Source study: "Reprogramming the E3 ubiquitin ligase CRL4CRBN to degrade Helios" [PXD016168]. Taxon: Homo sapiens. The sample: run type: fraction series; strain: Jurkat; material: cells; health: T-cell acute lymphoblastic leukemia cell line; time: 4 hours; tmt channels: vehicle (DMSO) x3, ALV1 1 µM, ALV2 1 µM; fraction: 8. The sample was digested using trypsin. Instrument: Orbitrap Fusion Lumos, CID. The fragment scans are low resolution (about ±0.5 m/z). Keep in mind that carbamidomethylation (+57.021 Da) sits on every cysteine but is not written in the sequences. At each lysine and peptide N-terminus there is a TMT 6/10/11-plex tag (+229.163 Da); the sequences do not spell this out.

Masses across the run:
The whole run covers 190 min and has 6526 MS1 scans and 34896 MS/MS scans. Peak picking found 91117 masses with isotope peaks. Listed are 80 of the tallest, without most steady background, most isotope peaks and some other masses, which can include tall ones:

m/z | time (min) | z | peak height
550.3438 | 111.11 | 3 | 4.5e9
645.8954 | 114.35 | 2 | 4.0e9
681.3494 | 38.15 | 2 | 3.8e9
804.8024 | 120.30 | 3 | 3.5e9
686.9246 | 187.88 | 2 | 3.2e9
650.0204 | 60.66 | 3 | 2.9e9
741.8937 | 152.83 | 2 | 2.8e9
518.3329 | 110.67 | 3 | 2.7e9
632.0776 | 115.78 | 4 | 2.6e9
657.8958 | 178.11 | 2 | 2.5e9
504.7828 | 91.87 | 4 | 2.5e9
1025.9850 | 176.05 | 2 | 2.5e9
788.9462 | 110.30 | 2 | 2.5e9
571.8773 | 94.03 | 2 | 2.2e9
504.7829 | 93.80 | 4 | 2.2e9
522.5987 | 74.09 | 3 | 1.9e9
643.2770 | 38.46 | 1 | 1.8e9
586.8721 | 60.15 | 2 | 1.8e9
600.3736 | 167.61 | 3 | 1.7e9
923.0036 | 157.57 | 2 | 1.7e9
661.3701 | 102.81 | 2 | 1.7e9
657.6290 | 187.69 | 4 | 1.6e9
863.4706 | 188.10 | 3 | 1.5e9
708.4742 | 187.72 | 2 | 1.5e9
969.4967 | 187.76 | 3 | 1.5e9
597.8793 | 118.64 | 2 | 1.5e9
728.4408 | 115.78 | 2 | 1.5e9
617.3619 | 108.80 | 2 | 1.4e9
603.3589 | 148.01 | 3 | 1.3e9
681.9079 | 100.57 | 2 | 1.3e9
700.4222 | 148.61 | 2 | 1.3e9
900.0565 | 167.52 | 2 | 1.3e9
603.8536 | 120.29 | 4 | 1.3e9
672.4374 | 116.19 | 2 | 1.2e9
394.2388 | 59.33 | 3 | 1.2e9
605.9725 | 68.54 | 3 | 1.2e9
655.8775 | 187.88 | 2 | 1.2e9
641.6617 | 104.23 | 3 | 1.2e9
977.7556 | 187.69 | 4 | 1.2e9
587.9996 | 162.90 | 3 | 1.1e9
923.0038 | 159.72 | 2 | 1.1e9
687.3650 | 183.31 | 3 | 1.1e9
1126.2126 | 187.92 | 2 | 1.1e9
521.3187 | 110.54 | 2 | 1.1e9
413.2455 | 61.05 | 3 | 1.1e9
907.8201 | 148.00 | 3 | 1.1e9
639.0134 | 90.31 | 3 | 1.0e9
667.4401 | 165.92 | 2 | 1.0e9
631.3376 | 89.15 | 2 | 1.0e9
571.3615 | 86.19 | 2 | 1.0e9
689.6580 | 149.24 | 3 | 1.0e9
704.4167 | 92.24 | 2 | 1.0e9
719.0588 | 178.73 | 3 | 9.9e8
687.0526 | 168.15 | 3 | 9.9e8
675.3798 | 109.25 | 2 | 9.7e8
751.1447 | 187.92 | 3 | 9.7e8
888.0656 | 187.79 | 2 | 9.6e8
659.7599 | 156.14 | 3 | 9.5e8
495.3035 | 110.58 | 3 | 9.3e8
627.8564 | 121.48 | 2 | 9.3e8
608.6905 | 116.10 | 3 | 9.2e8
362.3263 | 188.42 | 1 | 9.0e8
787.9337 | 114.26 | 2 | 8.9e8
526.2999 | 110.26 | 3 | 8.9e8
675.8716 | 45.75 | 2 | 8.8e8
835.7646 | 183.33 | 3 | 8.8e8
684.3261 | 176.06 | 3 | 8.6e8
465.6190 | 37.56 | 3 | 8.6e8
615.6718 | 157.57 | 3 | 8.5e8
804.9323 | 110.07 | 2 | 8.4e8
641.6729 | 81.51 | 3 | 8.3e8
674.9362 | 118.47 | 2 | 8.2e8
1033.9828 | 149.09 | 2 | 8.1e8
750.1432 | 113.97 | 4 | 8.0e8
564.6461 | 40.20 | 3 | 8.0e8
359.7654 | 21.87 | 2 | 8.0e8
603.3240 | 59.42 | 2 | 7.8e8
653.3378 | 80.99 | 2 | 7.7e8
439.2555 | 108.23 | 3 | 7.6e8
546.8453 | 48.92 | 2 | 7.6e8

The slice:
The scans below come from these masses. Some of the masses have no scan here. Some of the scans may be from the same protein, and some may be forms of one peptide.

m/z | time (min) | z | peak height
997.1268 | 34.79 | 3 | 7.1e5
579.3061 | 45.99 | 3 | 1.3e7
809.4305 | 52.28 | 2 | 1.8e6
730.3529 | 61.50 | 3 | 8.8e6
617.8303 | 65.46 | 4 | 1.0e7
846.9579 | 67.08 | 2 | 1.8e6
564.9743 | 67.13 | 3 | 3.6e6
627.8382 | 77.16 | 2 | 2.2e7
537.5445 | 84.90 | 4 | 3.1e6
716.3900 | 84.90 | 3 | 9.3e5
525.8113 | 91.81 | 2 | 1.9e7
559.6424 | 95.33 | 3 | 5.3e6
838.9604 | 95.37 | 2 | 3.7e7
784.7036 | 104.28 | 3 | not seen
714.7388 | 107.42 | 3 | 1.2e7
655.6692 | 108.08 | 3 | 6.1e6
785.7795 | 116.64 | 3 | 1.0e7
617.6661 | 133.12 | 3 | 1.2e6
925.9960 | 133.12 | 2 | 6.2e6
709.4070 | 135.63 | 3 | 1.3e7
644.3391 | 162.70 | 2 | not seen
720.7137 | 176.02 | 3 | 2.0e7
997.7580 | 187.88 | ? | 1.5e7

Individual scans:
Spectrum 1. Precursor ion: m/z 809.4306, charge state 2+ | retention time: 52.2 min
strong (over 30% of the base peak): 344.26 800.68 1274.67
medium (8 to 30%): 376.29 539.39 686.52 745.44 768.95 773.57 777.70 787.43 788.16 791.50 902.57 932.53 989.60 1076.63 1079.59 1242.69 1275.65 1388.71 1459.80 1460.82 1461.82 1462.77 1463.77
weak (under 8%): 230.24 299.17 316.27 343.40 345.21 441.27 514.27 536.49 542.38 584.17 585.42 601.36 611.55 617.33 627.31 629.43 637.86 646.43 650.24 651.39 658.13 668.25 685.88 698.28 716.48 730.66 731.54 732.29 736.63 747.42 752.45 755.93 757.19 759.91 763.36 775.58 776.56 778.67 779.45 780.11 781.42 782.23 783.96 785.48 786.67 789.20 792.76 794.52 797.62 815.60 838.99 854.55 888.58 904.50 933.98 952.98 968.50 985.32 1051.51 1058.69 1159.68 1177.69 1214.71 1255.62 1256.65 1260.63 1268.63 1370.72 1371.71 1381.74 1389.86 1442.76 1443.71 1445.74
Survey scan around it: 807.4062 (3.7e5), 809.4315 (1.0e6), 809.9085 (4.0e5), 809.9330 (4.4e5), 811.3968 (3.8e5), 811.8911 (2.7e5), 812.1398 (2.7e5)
What each peak is:
376.29 → y(1) +K
539.39 → y(2) +Y
686.52 → y(3) +F
815.60 → y(4) +E
902.57 → y(5) +S
989.60 → y(6) +S
1076.63 → y(7) +S
1177.69 → y(8) +T
1274.67 → y(9) +P
637.86 → y(9)(2+)
344.26 → b(1) +N
441.27 → b(2) +P
542.38 → b(3) +T
629.43 → b(4) +S
716.48 → b(5) +S
932.53 → b(7) +SE
1079.59 → b(8) +F
1242.69 → b(9) +Y
1159.68 → y(8)-H2O
1256.65 → y(9)-H2O
785.48 → b(6)-H2O
316.27 → a(1)
1214.71 → a(9)
800.68 → p-H2O(2+)
786.67 → b(6)-H2O 13C
1275.65 → y(9) 13C
Best match: NPTSSSEFYK
Estimated confidence: confident

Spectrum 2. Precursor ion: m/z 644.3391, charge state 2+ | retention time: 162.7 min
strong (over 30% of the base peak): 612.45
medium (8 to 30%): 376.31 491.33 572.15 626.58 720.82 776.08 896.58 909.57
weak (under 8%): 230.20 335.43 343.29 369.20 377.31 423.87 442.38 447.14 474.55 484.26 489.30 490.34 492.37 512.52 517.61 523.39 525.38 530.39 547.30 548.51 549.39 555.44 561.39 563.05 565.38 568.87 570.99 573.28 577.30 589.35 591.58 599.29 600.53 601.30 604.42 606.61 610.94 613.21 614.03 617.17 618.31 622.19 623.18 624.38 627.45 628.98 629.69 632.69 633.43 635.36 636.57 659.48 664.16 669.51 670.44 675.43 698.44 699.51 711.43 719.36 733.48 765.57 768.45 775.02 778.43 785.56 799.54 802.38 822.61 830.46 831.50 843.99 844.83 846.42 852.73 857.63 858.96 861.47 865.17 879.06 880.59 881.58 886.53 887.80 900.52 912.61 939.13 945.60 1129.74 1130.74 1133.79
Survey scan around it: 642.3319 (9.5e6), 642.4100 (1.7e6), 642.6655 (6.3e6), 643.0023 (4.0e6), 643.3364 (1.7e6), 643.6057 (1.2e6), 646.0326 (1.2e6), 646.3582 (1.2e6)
What each peak is: none
Best match: unidentified

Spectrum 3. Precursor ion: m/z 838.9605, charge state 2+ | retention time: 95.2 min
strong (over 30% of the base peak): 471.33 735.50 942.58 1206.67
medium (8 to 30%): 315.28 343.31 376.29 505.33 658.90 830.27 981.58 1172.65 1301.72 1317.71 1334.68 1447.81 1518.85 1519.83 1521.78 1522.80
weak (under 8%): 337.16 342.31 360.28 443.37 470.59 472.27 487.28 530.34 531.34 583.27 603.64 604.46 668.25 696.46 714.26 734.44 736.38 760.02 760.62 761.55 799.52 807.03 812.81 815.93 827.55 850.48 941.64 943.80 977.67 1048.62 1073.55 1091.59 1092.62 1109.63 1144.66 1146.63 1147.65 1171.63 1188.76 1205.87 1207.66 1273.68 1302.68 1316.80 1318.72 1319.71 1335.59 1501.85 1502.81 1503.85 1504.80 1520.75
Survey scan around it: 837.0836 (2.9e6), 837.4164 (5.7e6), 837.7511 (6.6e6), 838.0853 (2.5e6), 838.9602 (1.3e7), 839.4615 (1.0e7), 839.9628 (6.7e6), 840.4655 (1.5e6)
What each peak is:
376.29 → y(1) +K
505.33 → y(2) +E
604.46 → y(3) +V
735.50 → y(4) +M
850.48 → y(5) +D
981.58 → y(6) +M
1109.63 → y(7) +Q
1206.67 → y(8) +P
1334.68 → y(9) +Q
343.31 → b(1) +I
471.33 → b(2) +Q
696.46 → b(4) +PQ
827.55 → b(5) +M
942.58 → b(6) +D
1073.55 → b(7) +M
1172.65 → b(8) +V
1301.72 → b(9) +E
1188.76 → y(8)-H2O
1316.80 → y(9)-H2O
1317.71 → y(9)-NH3
658.90 → y(9)-H2O(2+)
315.28 → a(1)
443.37 → a(2)
799.52 → a(5)
830.27 → p-H2O(2+)
472.27 → b(2) 13C
736.38 → y(4) 13C
1207.66 → y(8) 13C
1302.68 → b(9) 13C
1318.72 → y(9)-NH3 13C
1335.59 → y(9) 13C
Best match: IQPQMDMVEK
Estimated confidence: confident

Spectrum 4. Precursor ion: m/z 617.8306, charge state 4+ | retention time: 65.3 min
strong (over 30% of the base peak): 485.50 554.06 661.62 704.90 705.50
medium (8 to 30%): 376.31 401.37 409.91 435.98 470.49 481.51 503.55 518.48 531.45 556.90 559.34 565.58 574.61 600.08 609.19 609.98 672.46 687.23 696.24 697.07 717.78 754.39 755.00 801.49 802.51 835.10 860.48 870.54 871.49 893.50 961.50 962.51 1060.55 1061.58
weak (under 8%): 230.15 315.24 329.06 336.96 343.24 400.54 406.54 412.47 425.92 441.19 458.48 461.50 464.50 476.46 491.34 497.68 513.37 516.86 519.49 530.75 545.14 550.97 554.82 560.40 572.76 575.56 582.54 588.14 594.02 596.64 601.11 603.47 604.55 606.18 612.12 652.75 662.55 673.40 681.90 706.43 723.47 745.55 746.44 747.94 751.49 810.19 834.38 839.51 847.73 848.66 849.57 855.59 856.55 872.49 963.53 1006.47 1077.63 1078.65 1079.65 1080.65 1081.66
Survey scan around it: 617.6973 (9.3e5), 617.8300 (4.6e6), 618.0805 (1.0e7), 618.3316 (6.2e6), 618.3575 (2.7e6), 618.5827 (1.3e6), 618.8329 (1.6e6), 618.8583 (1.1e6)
What each peak is:
376.31 → y(1) +K
513.37 → y(2) +H
751.49 → y(4) +HT
518.48 → y(7)(2+) +NAV
554.06 → y(8)(2+) +A
661.62 → y(10)(2+) +SQ
704.90 → y(11)(2+) +S
470.49 → y(11)(3+)
754.39 → y(12)(2+) +V
503.55 → y(12)(3+)
556.90 → y(13)(3+) +C
559.34 → b(3) +VTE
672.46 → b(4) +L
801.49 → b(5) +E
961.50 → b(6) +C
1060.55 → b(7) +V
717.78 → b(11)(2+)
531.45 → a(3)
560.40 → b(3) 13C
673.40 → b(4) 13C
802.51 → b(5) 13C
962.51 → b(6) 13C
Best match: VTELECVSSQANAVHTHK
Estimated confidence: confident

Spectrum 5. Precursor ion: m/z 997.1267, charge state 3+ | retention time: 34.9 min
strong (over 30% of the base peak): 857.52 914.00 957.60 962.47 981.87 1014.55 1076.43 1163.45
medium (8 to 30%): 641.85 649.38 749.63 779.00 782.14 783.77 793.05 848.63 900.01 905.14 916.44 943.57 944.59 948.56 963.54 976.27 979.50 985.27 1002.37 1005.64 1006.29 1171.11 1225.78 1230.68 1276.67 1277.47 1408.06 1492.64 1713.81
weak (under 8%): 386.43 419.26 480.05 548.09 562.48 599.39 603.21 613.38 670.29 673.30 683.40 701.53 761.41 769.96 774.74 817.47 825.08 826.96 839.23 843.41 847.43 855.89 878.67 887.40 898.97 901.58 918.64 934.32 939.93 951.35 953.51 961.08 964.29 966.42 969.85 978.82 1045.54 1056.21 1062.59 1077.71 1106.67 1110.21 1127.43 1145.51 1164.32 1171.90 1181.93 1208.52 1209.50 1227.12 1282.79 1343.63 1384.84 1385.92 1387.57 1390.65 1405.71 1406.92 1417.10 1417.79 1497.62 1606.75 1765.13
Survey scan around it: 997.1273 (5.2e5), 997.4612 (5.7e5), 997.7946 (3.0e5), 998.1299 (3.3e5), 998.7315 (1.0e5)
What each peak is:
419.26 → y(3) +S[Formyl]ER
649.38 → y(5) +TE
962.47 → y(8) +PSE
1076.43 → y(9) +N
1163.45 → y(10) +S
1276.67 → y(11) +L
1405.71 → y(12) +E
1492.64 → y(13) +S
1606.75 → y(14) +N
386.43 → b(1) +R
817.47 → b(5)
918.64 → b(6) +T
1005.64 → b(7) +S
1062.59 → b(8) +G
613.38 → b(9)(2+) +Y
1282.79 → b(10) +G
641.85 → b(10)(2+)
749.63 → b(12)(2+) +TN
793.05 → b(13)(2+) +S
1713.81 → b(14) +E
857.52 → b(14)(2+)
914.00 → b(15)(2+) +L
957.60 → b(16)(2+) +S
1014.55 → b(17)(2+) +N
1106.67 → b(19)(2+) +PS
1171.11 → b(20)(2+) +E
1343.63 → b(23)(2+) +TES[Formyl]
1408.06 → b(24)(2+) +E
761.41 → y(6)-NH3
847.43 → y(7)-H2O
1145.51 → y(10)-H2O
901.58 → b(6)-NH3
848.63 → b(14)-H2O(2+)
905.14 → b(15)-H2O(2+)
948.56 → b(16)-H2O(2+)
1225.78 → y(22)(2+) or b(9)
963.54 → y(8) 13C
1164.32 → y(10) 13C
1277.47 → y(11) 13C
Best match: RGPNYTSGYGTNSELSNPSETES[Formyl]ER
Estimated confidence: likely
Not ruled out: RGPNYTSGYGTNSELSNPSET[Formyl]ESER [unlikely]

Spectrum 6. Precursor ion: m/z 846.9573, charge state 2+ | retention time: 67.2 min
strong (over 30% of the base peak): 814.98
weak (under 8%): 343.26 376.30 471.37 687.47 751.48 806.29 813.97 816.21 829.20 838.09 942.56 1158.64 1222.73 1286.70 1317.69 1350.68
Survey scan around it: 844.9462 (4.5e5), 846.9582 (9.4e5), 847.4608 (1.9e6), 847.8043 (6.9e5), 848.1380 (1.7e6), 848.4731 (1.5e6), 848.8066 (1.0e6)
Relative to scan 3, the neutral mass is about 15.99 Da heavier. Shared peaks include scan 3's b(1), b(2), b(6) and y(1). Moved by the same mass: that scan's b(9) to 1317.69, y(4) to 751.48, y(8) to 1222.73, y(9) to 1350.68.
What each peak is:
376.30 → y(1) +K
751.48 → y(4) +M[Oxidation]VE
1222.73 → y(8)
1350.68 → y(9) +Q
343.26 → b(1) +I
471.37 → b(2) +Q
942.56 → b(6)
1317.69 → b(9) +M[Oxidation]VE
838.09 → p-H2O(2+)
Best match: IQPQMDM[Oxidation]VEK
Estimated confidence: probable

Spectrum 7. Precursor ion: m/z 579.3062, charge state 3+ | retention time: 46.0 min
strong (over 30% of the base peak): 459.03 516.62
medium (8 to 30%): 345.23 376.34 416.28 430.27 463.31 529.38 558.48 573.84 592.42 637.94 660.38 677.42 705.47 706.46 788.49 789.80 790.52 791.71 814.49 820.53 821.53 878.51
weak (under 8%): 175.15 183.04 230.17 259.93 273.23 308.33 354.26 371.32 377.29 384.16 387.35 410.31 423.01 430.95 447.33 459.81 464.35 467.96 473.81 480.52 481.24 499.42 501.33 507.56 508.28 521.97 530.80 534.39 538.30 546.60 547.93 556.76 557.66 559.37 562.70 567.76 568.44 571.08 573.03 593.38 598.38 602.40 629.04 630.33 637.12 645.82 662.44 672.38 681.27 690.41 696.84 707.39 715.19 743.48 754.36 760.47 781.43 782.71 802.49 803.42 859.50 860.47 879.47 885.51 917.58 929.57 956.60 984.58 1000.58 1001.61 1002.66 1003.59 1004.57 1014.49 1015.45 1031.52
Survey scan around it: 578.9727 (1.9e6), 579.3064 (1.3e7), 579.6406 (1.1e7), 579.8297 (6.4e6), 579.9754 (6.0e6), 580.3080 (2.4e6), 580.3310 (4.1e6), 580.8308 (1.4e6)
What each peak is:
376.34 → y(1) +K
463.31 → y(2) +S
592.42 → y(3) +E
705.47 → y(4) +I
820.53 → y(5) +D
345.23 → b(1) +D
459.03 → b(5)(2+)
516.62 → b(6)(2+) +D
377.29 → y(1) 13C
464.35 → y(2) 13C
593.38 → y(3) 13C
Best match: DRNWDDIESK
Estimated confidence: confident

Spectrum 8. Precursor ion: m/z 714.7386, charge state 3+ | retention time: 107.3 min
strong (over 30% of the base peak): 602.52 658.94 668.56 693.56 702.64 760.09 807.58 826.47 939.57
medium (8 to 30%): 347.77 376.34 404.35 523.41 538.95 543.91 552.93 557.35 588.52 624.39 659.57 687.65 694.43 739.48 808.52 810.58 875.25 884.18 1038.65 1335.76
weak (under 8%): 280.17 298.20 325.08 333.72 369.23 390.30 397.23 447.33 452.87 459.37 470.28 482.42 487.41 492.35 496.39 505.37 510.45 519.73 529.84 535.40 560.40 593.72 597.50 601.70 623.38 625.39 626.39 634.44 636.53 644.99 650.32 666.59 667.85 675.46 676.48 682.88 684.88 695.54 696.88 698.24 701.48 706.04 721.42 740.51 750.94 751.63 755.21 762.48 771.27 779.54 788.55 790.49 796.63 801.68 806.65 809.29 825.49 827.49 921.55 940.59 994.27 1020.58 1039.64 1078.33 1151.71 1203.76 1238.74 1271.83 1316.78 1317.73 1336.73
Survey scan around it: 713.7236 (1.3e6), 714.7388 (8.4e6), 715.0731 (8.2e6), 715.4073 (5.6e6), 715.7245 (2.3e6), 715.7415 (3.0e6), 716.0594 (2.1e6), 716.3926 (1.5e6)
What each peak is:
376.34 → y(1) +K
523.41 → y(2) +M[Oxidation]
624.39 → y(3) +T
739.48 → y(4) +D
826.47 → y(5) +S
939.57 → y(6) +L
470.28 → y(6)(2+)
1038.65 → y(7) +V
1151.71 → y(8) +L
1238.74 → y(9) +S
1335.76 → y(10) +P
668.56 → y(10)(2+)
557.35 → b(3) +NVN
347.77 → b(4)(2+) +H
807.58 → b(5) +L
404.35 → b(5)(2+)
496.39 → b(7)(2+) +PS
552.93 → b(8)(2+) +L
1203.76 → b(9) +V
602.52 → b(9)(2+)
1316.78 → b(10) +L
658.94 → b(10)(2+)
702.64 → b(11)(2+) +S
760.09 → b(12)(2+) +D
810.58 → b(13)(2+) +T
884.18 → b(14)(2+) +M[Oxidation]
505.37 → y(2)-H2O
721.42 → y(4)-H2O
921.55 → y(6)-H2O
1020.58 → y(7)-H2O
790.49 → b(5)-NH3
543.91 → b(8)-H2O(2+)
693.56 → b(11)-H2O(2+)
875.25 → b(14)-H2O(2+)
779.54 → a(5)
625.39 → y(3) 13C
740.51 → y(4) 13C
808.52 → b(5) 13C
827.49 → y(5) 13C
940.59 → y(6) 13C
1039.64 → y(7) 13C
1336.73 → y(10) 13C
Best match: NVNHLPSLVLSDTM[Oxidation]K
Estimated confidence: confident

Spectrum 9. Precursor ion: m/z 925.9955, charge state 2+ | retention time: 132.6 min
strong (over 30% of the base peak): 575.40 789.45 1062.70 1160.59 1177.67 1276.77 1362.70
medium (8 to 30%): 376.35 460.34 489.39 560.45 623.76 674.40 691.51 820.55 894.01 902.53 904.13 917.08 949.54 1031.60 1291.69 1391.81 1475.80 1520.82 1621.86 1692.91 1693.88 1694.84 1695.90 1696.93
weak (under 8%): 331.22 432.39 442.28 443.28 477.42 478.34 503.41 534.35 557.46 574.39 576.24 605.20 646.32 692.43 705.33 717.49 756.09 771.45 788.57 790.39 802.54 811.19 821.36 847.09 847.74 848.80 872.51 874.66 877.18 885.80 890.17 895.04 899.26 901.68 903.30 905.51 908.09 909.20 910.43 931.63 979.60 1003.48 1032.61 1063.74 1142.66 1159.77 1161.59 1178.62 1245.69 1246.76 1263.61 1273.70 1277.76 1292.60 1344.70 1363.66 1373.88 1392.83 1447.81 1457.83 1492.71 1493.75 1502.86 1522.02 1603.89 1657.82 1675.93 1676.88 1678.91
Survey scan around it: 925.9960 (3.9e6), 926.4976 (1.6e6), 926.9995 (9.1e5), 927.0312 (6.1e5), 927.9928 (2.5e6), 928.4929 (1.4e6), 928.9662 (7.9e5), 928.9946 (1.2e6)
What each peak is:
376.35 → y(1) +K
489.39 → y(2) +L
560.45 → y(3) +A
691.51 → y(4) +M
820.55 → y(5) +E
949.54 → y(6) +E
1062.70 → y(7) +I
1177.67 → y(8) +D
1276.77 → y(9) +V
1391.81 → y(10) +D
1520.82 → y(11) +E
331.22 → b(1) +T
460.34 → b(2) +E
575.40 → b(3) +D
674.40 → b(4) +V
789.45 → b(5) +D
902.53 → b(6) +I
1031.60 → b(7) +E
1160.59 → b(8) +E
1291.69 → b(9) +M
1362.70 → b(10) +A
1475.80 → b(11) +L
802.54 → y(5)-H2O
931.63 → y(6)-H2O
1373.88 → y(10)-H2O
1502.86 → y(11)-H2O
442.28 → b(2)-H2O
771.45 → b(5)-H2O
1344.70 → b(10)-H2O
432.39 → a(2)
1447.81 → a(11)
917.08 → p-H2O(2+)
576.24 → b(3) 13C
692.43 → y(4) 13C
790.39 → b(5) 13C
821.36 → y(5) 13C
1032.61 → b(7) 13C
1063.74 → y(7) 13C
1161.59 → b(8) 13C
1178.62 → y(8) 13C
1277.76 → y(9) 13C
1292.60 → b(9) 13C
1363.66 → b(10) 13C
1392.83 → y(10) 13C
Best match: TEDVDIEEMALK
Estimated confidence: confident

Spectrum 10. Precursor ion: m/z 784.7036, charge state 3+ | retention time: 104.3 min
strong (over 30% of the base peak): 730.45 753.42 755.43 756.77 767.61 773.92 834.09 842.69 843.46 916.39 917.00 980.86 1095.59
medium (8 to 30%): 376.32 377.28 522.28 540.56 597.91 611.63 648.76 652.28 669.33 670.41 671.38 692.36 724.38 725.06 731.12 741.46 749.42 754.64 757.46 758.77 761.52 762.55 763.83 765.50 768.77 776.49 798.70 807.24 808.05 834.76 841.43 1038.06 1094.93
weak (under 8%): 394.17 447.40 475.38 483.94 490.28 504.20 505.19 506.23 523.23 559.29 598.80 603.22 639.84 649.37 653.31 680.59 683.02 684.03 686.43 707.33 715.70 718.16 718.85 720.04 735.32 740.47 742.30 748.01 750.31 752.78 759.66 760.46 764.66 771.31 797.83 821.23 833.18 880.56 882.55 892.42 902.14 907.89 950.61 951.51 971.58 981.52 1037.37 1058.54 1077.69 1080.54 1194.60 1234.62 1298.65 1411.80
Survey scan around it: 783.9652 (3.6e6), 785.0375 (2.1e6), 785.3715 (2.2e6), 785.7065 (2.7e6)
What each peak is:
394.17 → y(3) +NNF
522.28 → y(4) +Q
669.33 → y(5) +F
740.47 → y(6) +A
841.43 → y(7) +T
540.56 → b(7)(2+)
1194.60 → b(8) +D
597.91 → b(8)(2+)
648.76 → b(9)(2+) +T
756.77 → b(11)(2+) +SE
807.24 → b(12)(2+) +T
842.69 → b(13)(2+) +A
916.39 → b(14)(2+) +F
504.20 → y(4)-H2O
505.19 → y(4)-NH3
652.28 → y(5)-NH3
523.23 → y(4) 13C
Best match: LNQEHDIDTSETAFQNNF
Estimated confidence: confident

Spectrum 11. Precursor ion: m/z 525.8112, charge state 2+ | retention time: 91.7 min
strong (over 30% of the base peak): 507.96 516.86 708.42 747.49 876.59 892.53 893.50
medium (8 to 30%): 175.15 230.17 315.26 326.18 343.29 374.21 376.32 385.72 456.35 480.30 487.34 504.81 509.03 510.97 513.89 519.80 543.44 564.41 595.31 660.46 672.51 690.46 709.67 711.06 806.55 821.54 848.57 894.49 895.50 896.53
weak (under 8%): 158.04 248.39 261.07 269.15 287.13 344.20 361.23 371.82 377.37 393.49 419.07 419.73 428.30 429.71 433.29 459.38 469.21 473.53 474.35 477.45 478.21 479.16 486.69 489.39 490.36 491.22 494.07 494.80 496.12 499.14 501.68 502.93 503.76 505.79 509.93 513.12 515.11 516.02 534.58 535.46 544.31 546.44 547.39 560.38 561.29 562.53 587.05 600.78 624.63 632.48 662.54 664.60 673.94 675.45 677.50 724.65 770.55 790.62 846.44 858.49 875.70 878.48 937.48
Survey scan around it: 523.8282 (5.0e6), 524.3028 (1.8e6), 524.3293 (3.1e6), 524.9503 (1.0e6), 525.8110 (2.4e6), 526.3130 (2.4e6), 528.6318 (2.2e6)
What each peak is:
175.15 → y(1) +R
361.23 → y(3) +GE
595.31 → y(5) +SF
708.42 → y(6) +L
343.29 → b(1) +L
456.35 → b(2) +L
543.44 → b(3) +S
690.46 → b(4) +F
747.49 → b(5) +G
876.59 → b(6) +E
287.13 → y(2)-NH3
490.36 → y(4)-H2O
491.22 → y(4)-NH3
672.51 → b(4)-H2O
858.49 → b(6)-H2O
315.26 → a(1)
428.30 → a(2)
848.57 → a(6)
516.86 → p-H2O(2+)
544.31 → b(3) 13C
Best match: LLSFGER
Estimated confidence: confident

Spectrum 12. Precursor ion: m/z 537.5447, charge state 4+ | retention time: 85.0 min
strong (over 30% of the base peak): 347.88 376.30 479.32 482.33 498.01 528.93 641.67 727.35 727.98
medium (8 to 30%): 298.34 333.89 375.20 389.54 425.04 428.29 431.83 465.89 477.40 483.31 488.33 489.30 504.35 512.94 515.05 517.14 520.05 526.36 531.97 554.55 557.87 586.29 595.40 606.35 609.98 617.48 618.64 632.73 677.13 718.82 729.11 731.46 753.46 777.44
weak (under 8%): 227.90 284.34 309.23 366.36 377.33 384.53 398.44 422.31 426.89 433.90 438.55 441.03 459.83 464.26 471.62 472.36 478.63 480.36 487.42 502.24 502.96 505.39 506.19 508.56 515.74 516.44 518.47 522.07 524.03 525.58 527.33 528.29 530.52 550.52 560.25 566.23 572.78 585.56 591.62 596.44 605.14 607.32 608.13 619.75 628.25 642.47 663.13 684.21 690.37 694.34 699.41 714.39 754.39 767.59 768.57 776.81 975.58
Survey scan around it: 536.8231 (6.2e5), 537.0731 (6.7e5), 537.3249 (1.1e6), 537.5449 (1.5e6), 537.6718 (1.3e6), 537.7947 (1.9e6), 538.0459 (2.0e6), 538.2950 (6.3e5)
What each peak is:
376.30 → y(1) +K
477.40 → y(2) +T
606.35 → y(3) +E
753.46 → y(4) +F
677.13 → y(9)(2+)
727.35 → y(10)(2+) +T
482.33 → b(2) +DH
595.40 → b(3) +L
298.34 → b(3)(2+)
694.34 → b(4) +V
347.88 → b(4)(2+)
465.89 → b(10)(3+)
557.87 → b(12)(3+) +FE
428.29 → y(8)(3+) or b(9)(3+)
641.67 → y(8)(2+) or b(9)(2+)
483.31 → b(2) 13C
596.44 → b(3) 13C
Best match: DHLVTAYN[Deamidated]HLFETK
Estimated confidence: probable

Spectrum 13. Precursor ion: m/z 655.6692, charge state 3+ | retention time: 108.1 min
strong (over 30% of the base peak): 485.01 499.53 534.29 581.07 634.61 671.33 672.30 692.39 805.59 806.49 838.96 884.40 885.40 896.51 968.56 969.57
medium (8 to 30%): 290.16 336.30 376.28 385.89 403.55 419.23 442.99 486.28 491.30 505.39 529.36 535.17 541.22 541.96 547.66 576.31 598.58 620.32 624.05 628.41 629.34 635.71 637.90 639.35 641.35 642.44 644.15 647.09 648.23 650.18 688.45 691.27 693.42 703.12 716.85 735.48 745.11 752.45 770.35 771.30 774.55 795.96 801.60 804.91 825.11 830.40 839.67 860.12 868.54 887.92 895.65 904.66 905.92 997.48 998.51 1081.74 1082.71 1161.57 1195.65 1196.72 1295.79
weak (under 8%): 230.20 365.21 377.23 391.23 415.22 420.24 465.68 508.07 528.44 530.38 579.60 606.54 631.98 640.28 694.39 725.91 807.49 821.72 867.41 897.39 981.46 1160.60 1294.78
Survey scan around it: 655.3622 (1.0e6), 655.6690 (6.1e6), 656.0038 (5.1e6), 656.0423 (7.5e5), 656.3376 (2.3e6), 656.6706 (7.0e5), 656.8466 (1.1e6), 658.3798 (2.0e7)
What each peak is:
290.16 → y(2) +DR
419.23 → y(3) +E
534.29 → y(4) +D
671.33 → y(5) +H
336.30 → y(5)(2+)
770.35 → y(6) +V
385.89 → y(6)(2+)
884.40 → y(7) +N
442.99 → y(7)(2+)
997.48 → y(8) +L
499.53 → y(8)(2+)
1160.60 → y(9) +Y
581.07 → y(9)(2+)
529.36 → b(3) +GLE
692.39 → b(4) +Y
805.59 → b(5) +L
968.56 → b(6) +Y
485.01 → b(6)(2+)
1081.74 → b(7) +L
1195.65 → b(8) +N
598.58 → b(8)(2+)
1294.78 → b(9) +V
867.41 → y(7)-NH3
420.24 → y(3) 13C
530.38 → b(3) 13C
535.17 → y(4) 13C
Best match: GLEYLYLNVHDEDR
Estimated confidence: confident

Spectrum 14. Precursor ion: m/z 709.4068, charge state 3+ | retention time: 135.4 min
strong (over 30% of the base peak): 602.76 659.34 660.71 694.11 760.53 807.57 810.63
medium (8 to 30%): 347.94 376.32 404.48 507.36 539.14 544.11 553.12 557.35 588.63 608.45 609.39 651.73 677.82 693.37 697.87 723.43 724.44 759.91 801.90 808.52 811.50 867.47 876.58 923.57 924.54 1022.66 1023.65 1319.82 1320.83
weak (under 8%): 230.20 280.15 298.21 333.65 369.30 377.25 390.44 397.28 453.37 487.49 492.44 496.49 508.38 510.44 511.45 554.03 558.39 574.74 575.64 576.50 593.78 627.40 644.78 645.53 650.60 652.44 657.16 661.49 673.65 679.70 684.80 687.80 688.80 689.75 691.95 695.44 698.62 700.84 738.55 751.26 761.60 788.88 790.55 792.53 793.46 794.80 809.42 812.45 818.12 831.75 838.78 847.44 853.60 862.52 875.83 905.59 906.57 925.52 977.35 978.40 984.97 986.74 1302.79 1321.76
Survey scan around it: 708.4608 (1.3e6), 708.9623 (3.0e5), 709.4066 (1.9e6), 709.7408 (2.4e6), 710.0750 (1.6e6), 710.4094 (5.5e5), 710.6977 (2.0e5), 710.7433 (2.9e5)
Relative to scan 8, the neutral mass is about 16.00 Da lighter. Shared peaks include scan 8's b(5)(2+), b(7)(2+), b(8)(2+), b(9)(2+), b(10)(2+), b(12)(2+), b(13)(2+) and y(1). Shifted by that mass: that scan's y(2) to 507.36, y(3) to 608.45, y(4) to 723.43, y(6) to 923.57, y(7) to 1022.66.
What each peak is:
376.32 → y(1) +K
507.36 → y(2) +M
608.45 → y(3) +T
723.43 → y(4) +D
923.57 → y(6) +LS
1022.66 → y(7) +V
1319.82 → y(10) +PSL
660.71 → y(10)(2+)
557.35 → b(3) +NVN
347.94 → b(4)(2+) +H
807.57 → b(5) +L
404.48 → b(5)(2+)
496.49 → b(7)(2+) +PS
553.12 → b(8)(2+) +L
602.76 → b(9)(2+) +V
659.34 → b(10)(2+) +L
759.91 → b(12)(2+) +SD
810.63 → b(13)(2+) +T
792.53 → y(5)-H2O
905.59 → y(6)-H2O
1302.79 → y(10)-NH3
544.11 → b(8)-H2O(2+)
693.37 → b(11)-H2O(2+)
377.25 → y(1) 13C
508.38 → y(2) 13C
558.39 → b(3) 13C
609.39 → y(3) 13C
724.44 → y(4) 13C
808.52 → b(5) 13C
Best match: NVNHLPSLVLSDTMK
Estimated confidence: confident

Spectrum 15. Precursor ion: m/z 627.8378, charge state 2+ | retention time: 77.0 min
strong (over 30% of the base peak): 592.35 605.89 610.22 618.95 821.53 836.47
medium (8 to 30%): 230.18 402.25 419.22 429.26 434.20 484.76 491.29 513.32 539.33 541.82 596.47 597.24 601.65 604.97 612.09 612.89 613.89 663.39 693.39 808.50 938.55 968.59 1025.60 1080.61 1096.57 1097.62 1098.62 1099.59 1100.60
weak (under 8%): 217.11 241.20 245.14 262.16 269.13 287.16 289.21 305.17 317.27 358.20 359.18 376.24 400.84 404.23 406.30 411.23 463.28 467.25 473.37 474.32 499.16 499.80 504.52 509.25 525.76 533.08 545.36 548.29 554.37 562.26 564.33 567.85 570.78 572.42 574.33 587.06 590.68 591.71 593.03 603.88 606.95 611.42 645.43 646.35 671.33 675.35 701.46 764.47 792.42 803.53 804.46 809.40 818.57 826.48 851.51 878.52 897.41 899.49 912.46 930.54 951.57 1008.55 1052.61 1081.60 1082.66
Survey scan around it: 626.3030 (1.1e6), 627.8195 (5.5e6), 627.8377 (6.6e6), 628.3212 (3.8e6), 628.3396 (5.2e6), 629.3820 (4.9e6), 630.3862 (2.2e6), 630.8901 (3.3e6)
What each peak is:
419.22 → y(3) +PFR
663.39 → y(5) +PF
764.47 → y(6) +T
851.51 → y(7) +S
938.55 → y(8) +S
317.27 → b(1) +S
404.23 → b(2) +S
491.29 → b(3) +S
592.35 → b(4) +T
836.47 → b(6) +PF
1080.61 → b(8) +PF
305.17 → y(2)-NH3
402.25 → y(3)-NH3
548.29 → y(4)-H2O
645.43 → y(5)-H2O
646.35 → y(5)-NH3
473.37 → b(3)-H2O
574.33 → b(4)-H2O
671.33 → b(5)-H2O
289.21 → a(1)
376.24 → a(2)
463.28 → a(3)
564.33 → a(4)
808.50 → a(6)
1052.61 → a(8)
618.95 → p-H2O(2+)
1081.60 → b(8) 13C
Best match: SSSTPFPFR
Estimated confidence: confident

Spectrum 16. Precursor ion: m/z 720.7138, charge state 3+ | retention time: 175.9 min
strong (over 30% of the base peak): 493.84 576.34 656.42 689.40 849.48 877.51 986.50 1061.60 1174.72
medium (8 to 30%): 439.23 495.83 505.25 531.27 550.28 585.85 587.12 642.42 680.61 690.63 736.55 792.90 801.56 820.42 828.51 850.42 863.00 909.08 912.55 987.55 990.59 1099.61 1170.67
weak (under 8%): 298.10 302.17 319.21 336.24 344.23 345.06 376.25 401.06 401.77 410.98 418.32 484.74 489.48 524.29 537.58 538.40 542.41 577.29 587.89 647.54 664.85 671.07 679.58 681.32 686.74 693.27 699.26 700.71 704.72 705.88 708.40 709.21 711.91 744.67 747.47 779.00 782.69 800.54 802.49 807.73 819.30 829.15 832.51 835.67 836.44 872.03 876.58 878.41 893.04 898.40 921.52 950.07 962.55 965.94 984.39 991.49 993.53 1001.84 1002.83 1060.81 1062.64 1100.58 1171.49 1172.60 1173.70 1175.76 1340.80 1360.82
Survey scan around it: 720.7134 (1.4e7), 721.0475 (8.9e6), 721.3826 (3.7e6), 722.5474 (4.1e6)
What each peak is:
319.21 → y(3) +GSR
418.32 → y(4) +V
505.25 → y(5) +S
576.34 → y(6) +A
849.48 → y(8) +CI
986.50 → y(9) +H
493.84 → y(9)(2+)
1099.61 → y(10) +L
550.28 → y(10)(2+)
1170.67 → y(11) +A
585.85 → y(11)(2+)
642.42 → y(12)(2+) +L
1340.80 → y(13) +G
671.07 → y(13)(2+)
909.08 → y(17)(2+)
344.23 → b(1) +N
542.41 → b(3) +PT
820.42 → b(5) +FM
877.51 → b(6) +G
439.23 → b(6)(2+)
990.59 → b(7) +L
495.83 → b(7)(2+)
1061.60 → b(8) +A
1174.72 → b(9) +L
656.42 → b(10)(2+) +H
792.90 → b(12)(2+) +CI
828.51 → b(13)(2+) +A
872.03 → b(14)(2+) +S
921.52 → b(15)(2+) +V
950.07 → b(16)(2+) +G
993.53 → b(17)(2+) +S
302.17 → y(3)-NH3
524.29 → b(3)-H2O
863.00 → b(14)-H2O(2+)
912.55 → b(15)-H2O(2+)
689.40 → y(7) or b(4)
736.55 → y(14)(2+) or b(11)(2+)
577.29 → y(6) 13C
850.42 → y(8) 13C
878.41 → b(6) 13C
987.55 → y(9) 13C
991.49 → b(7) 13C
1062.64 → b(8) 13C
1100.58 → y(10) 13C
1171.49 → y(11) 13C
1175.76 → b(9) 13C
Best match: NPTFMGLALHCIASVGSR
Estimated confidence: confident

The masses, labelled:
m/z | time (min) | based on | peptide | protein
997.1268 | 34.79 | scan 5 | RGPNYTSGYGTNSELSNPSETES[Formyl]ER (site uncertain) | FXR1
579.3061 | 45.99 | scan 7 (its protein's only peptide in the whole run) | DRNWDDIESK | CEP170 (or a close relative) (rests on one peptide)
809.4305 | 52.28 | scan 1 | NPTSSSEFYK | AMOT
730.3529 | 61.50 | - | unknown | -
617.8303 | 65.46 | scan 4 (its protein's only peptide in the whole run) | VTELECVSSQANAVHTHK | HOMER1 (rests on one peptide)
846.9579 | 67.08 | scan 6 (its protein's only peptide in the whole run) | IQPQMDM[Oxidation]VEK | FN3KRP (rests on one peptide)
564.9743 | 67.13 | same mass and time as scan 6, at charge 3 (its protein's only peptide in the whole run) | IQPQMDM[Oxidation]VEK | FN3KRP (rests on one peptide)
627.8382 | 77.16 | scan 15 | SSSTPFPFR | PAAT
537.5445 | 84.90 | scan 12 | DHLVTAYN[Deamidated]HLFETK | FKBP3
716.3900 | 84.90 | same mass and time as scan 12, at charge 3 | DHLVTAYN[Deamidated]HLFETK | FKBP3
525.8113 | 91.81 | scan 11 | LLSFGER | PAAT
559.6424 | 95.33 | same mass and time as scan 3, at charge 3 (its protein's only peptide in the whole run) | IQPQMDMVEK | FN3KRP (rests on one peptide)
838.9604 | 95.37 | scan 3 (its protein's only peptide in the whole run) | IQPQMDMVEK | FN3KRP (rests on one peptide)
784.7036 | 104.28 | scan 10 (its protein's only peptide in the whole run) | LNQEHDIDTSETAFQNNF | IFT52 (rests on one peptide)
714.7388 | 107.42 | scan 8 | NVNHLPSLVLSDTM[Oxidation]K | CCDC117
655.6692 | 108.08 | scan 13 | GLEYLYLNVHDEDR | DYNC1LI1
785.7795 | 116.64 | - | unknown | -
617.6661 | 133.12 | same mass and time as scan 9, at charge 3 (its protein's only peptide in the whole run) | TEDVDIEEMALK | SEPSECS (rests on one peptide)
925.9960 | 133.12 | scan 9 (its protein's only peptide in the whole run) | TEDVDIEEMALK | SEPSECS (rests on one peptide)
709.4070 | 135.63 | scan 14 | NVNHLPSLVLSDTMK | CCDC117
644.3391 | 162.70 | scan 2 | unknown | -
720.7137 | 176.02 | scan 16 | NPTFMGLALHCIASVGSR | AP2A2
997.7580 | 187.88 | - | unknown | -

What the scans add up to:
- Scans 11 and 15: 2 peptides of ATPase PAAT (PAAT, Q9H8K7). These scans cover residues 148-154 and 252-260 of its 445 residues.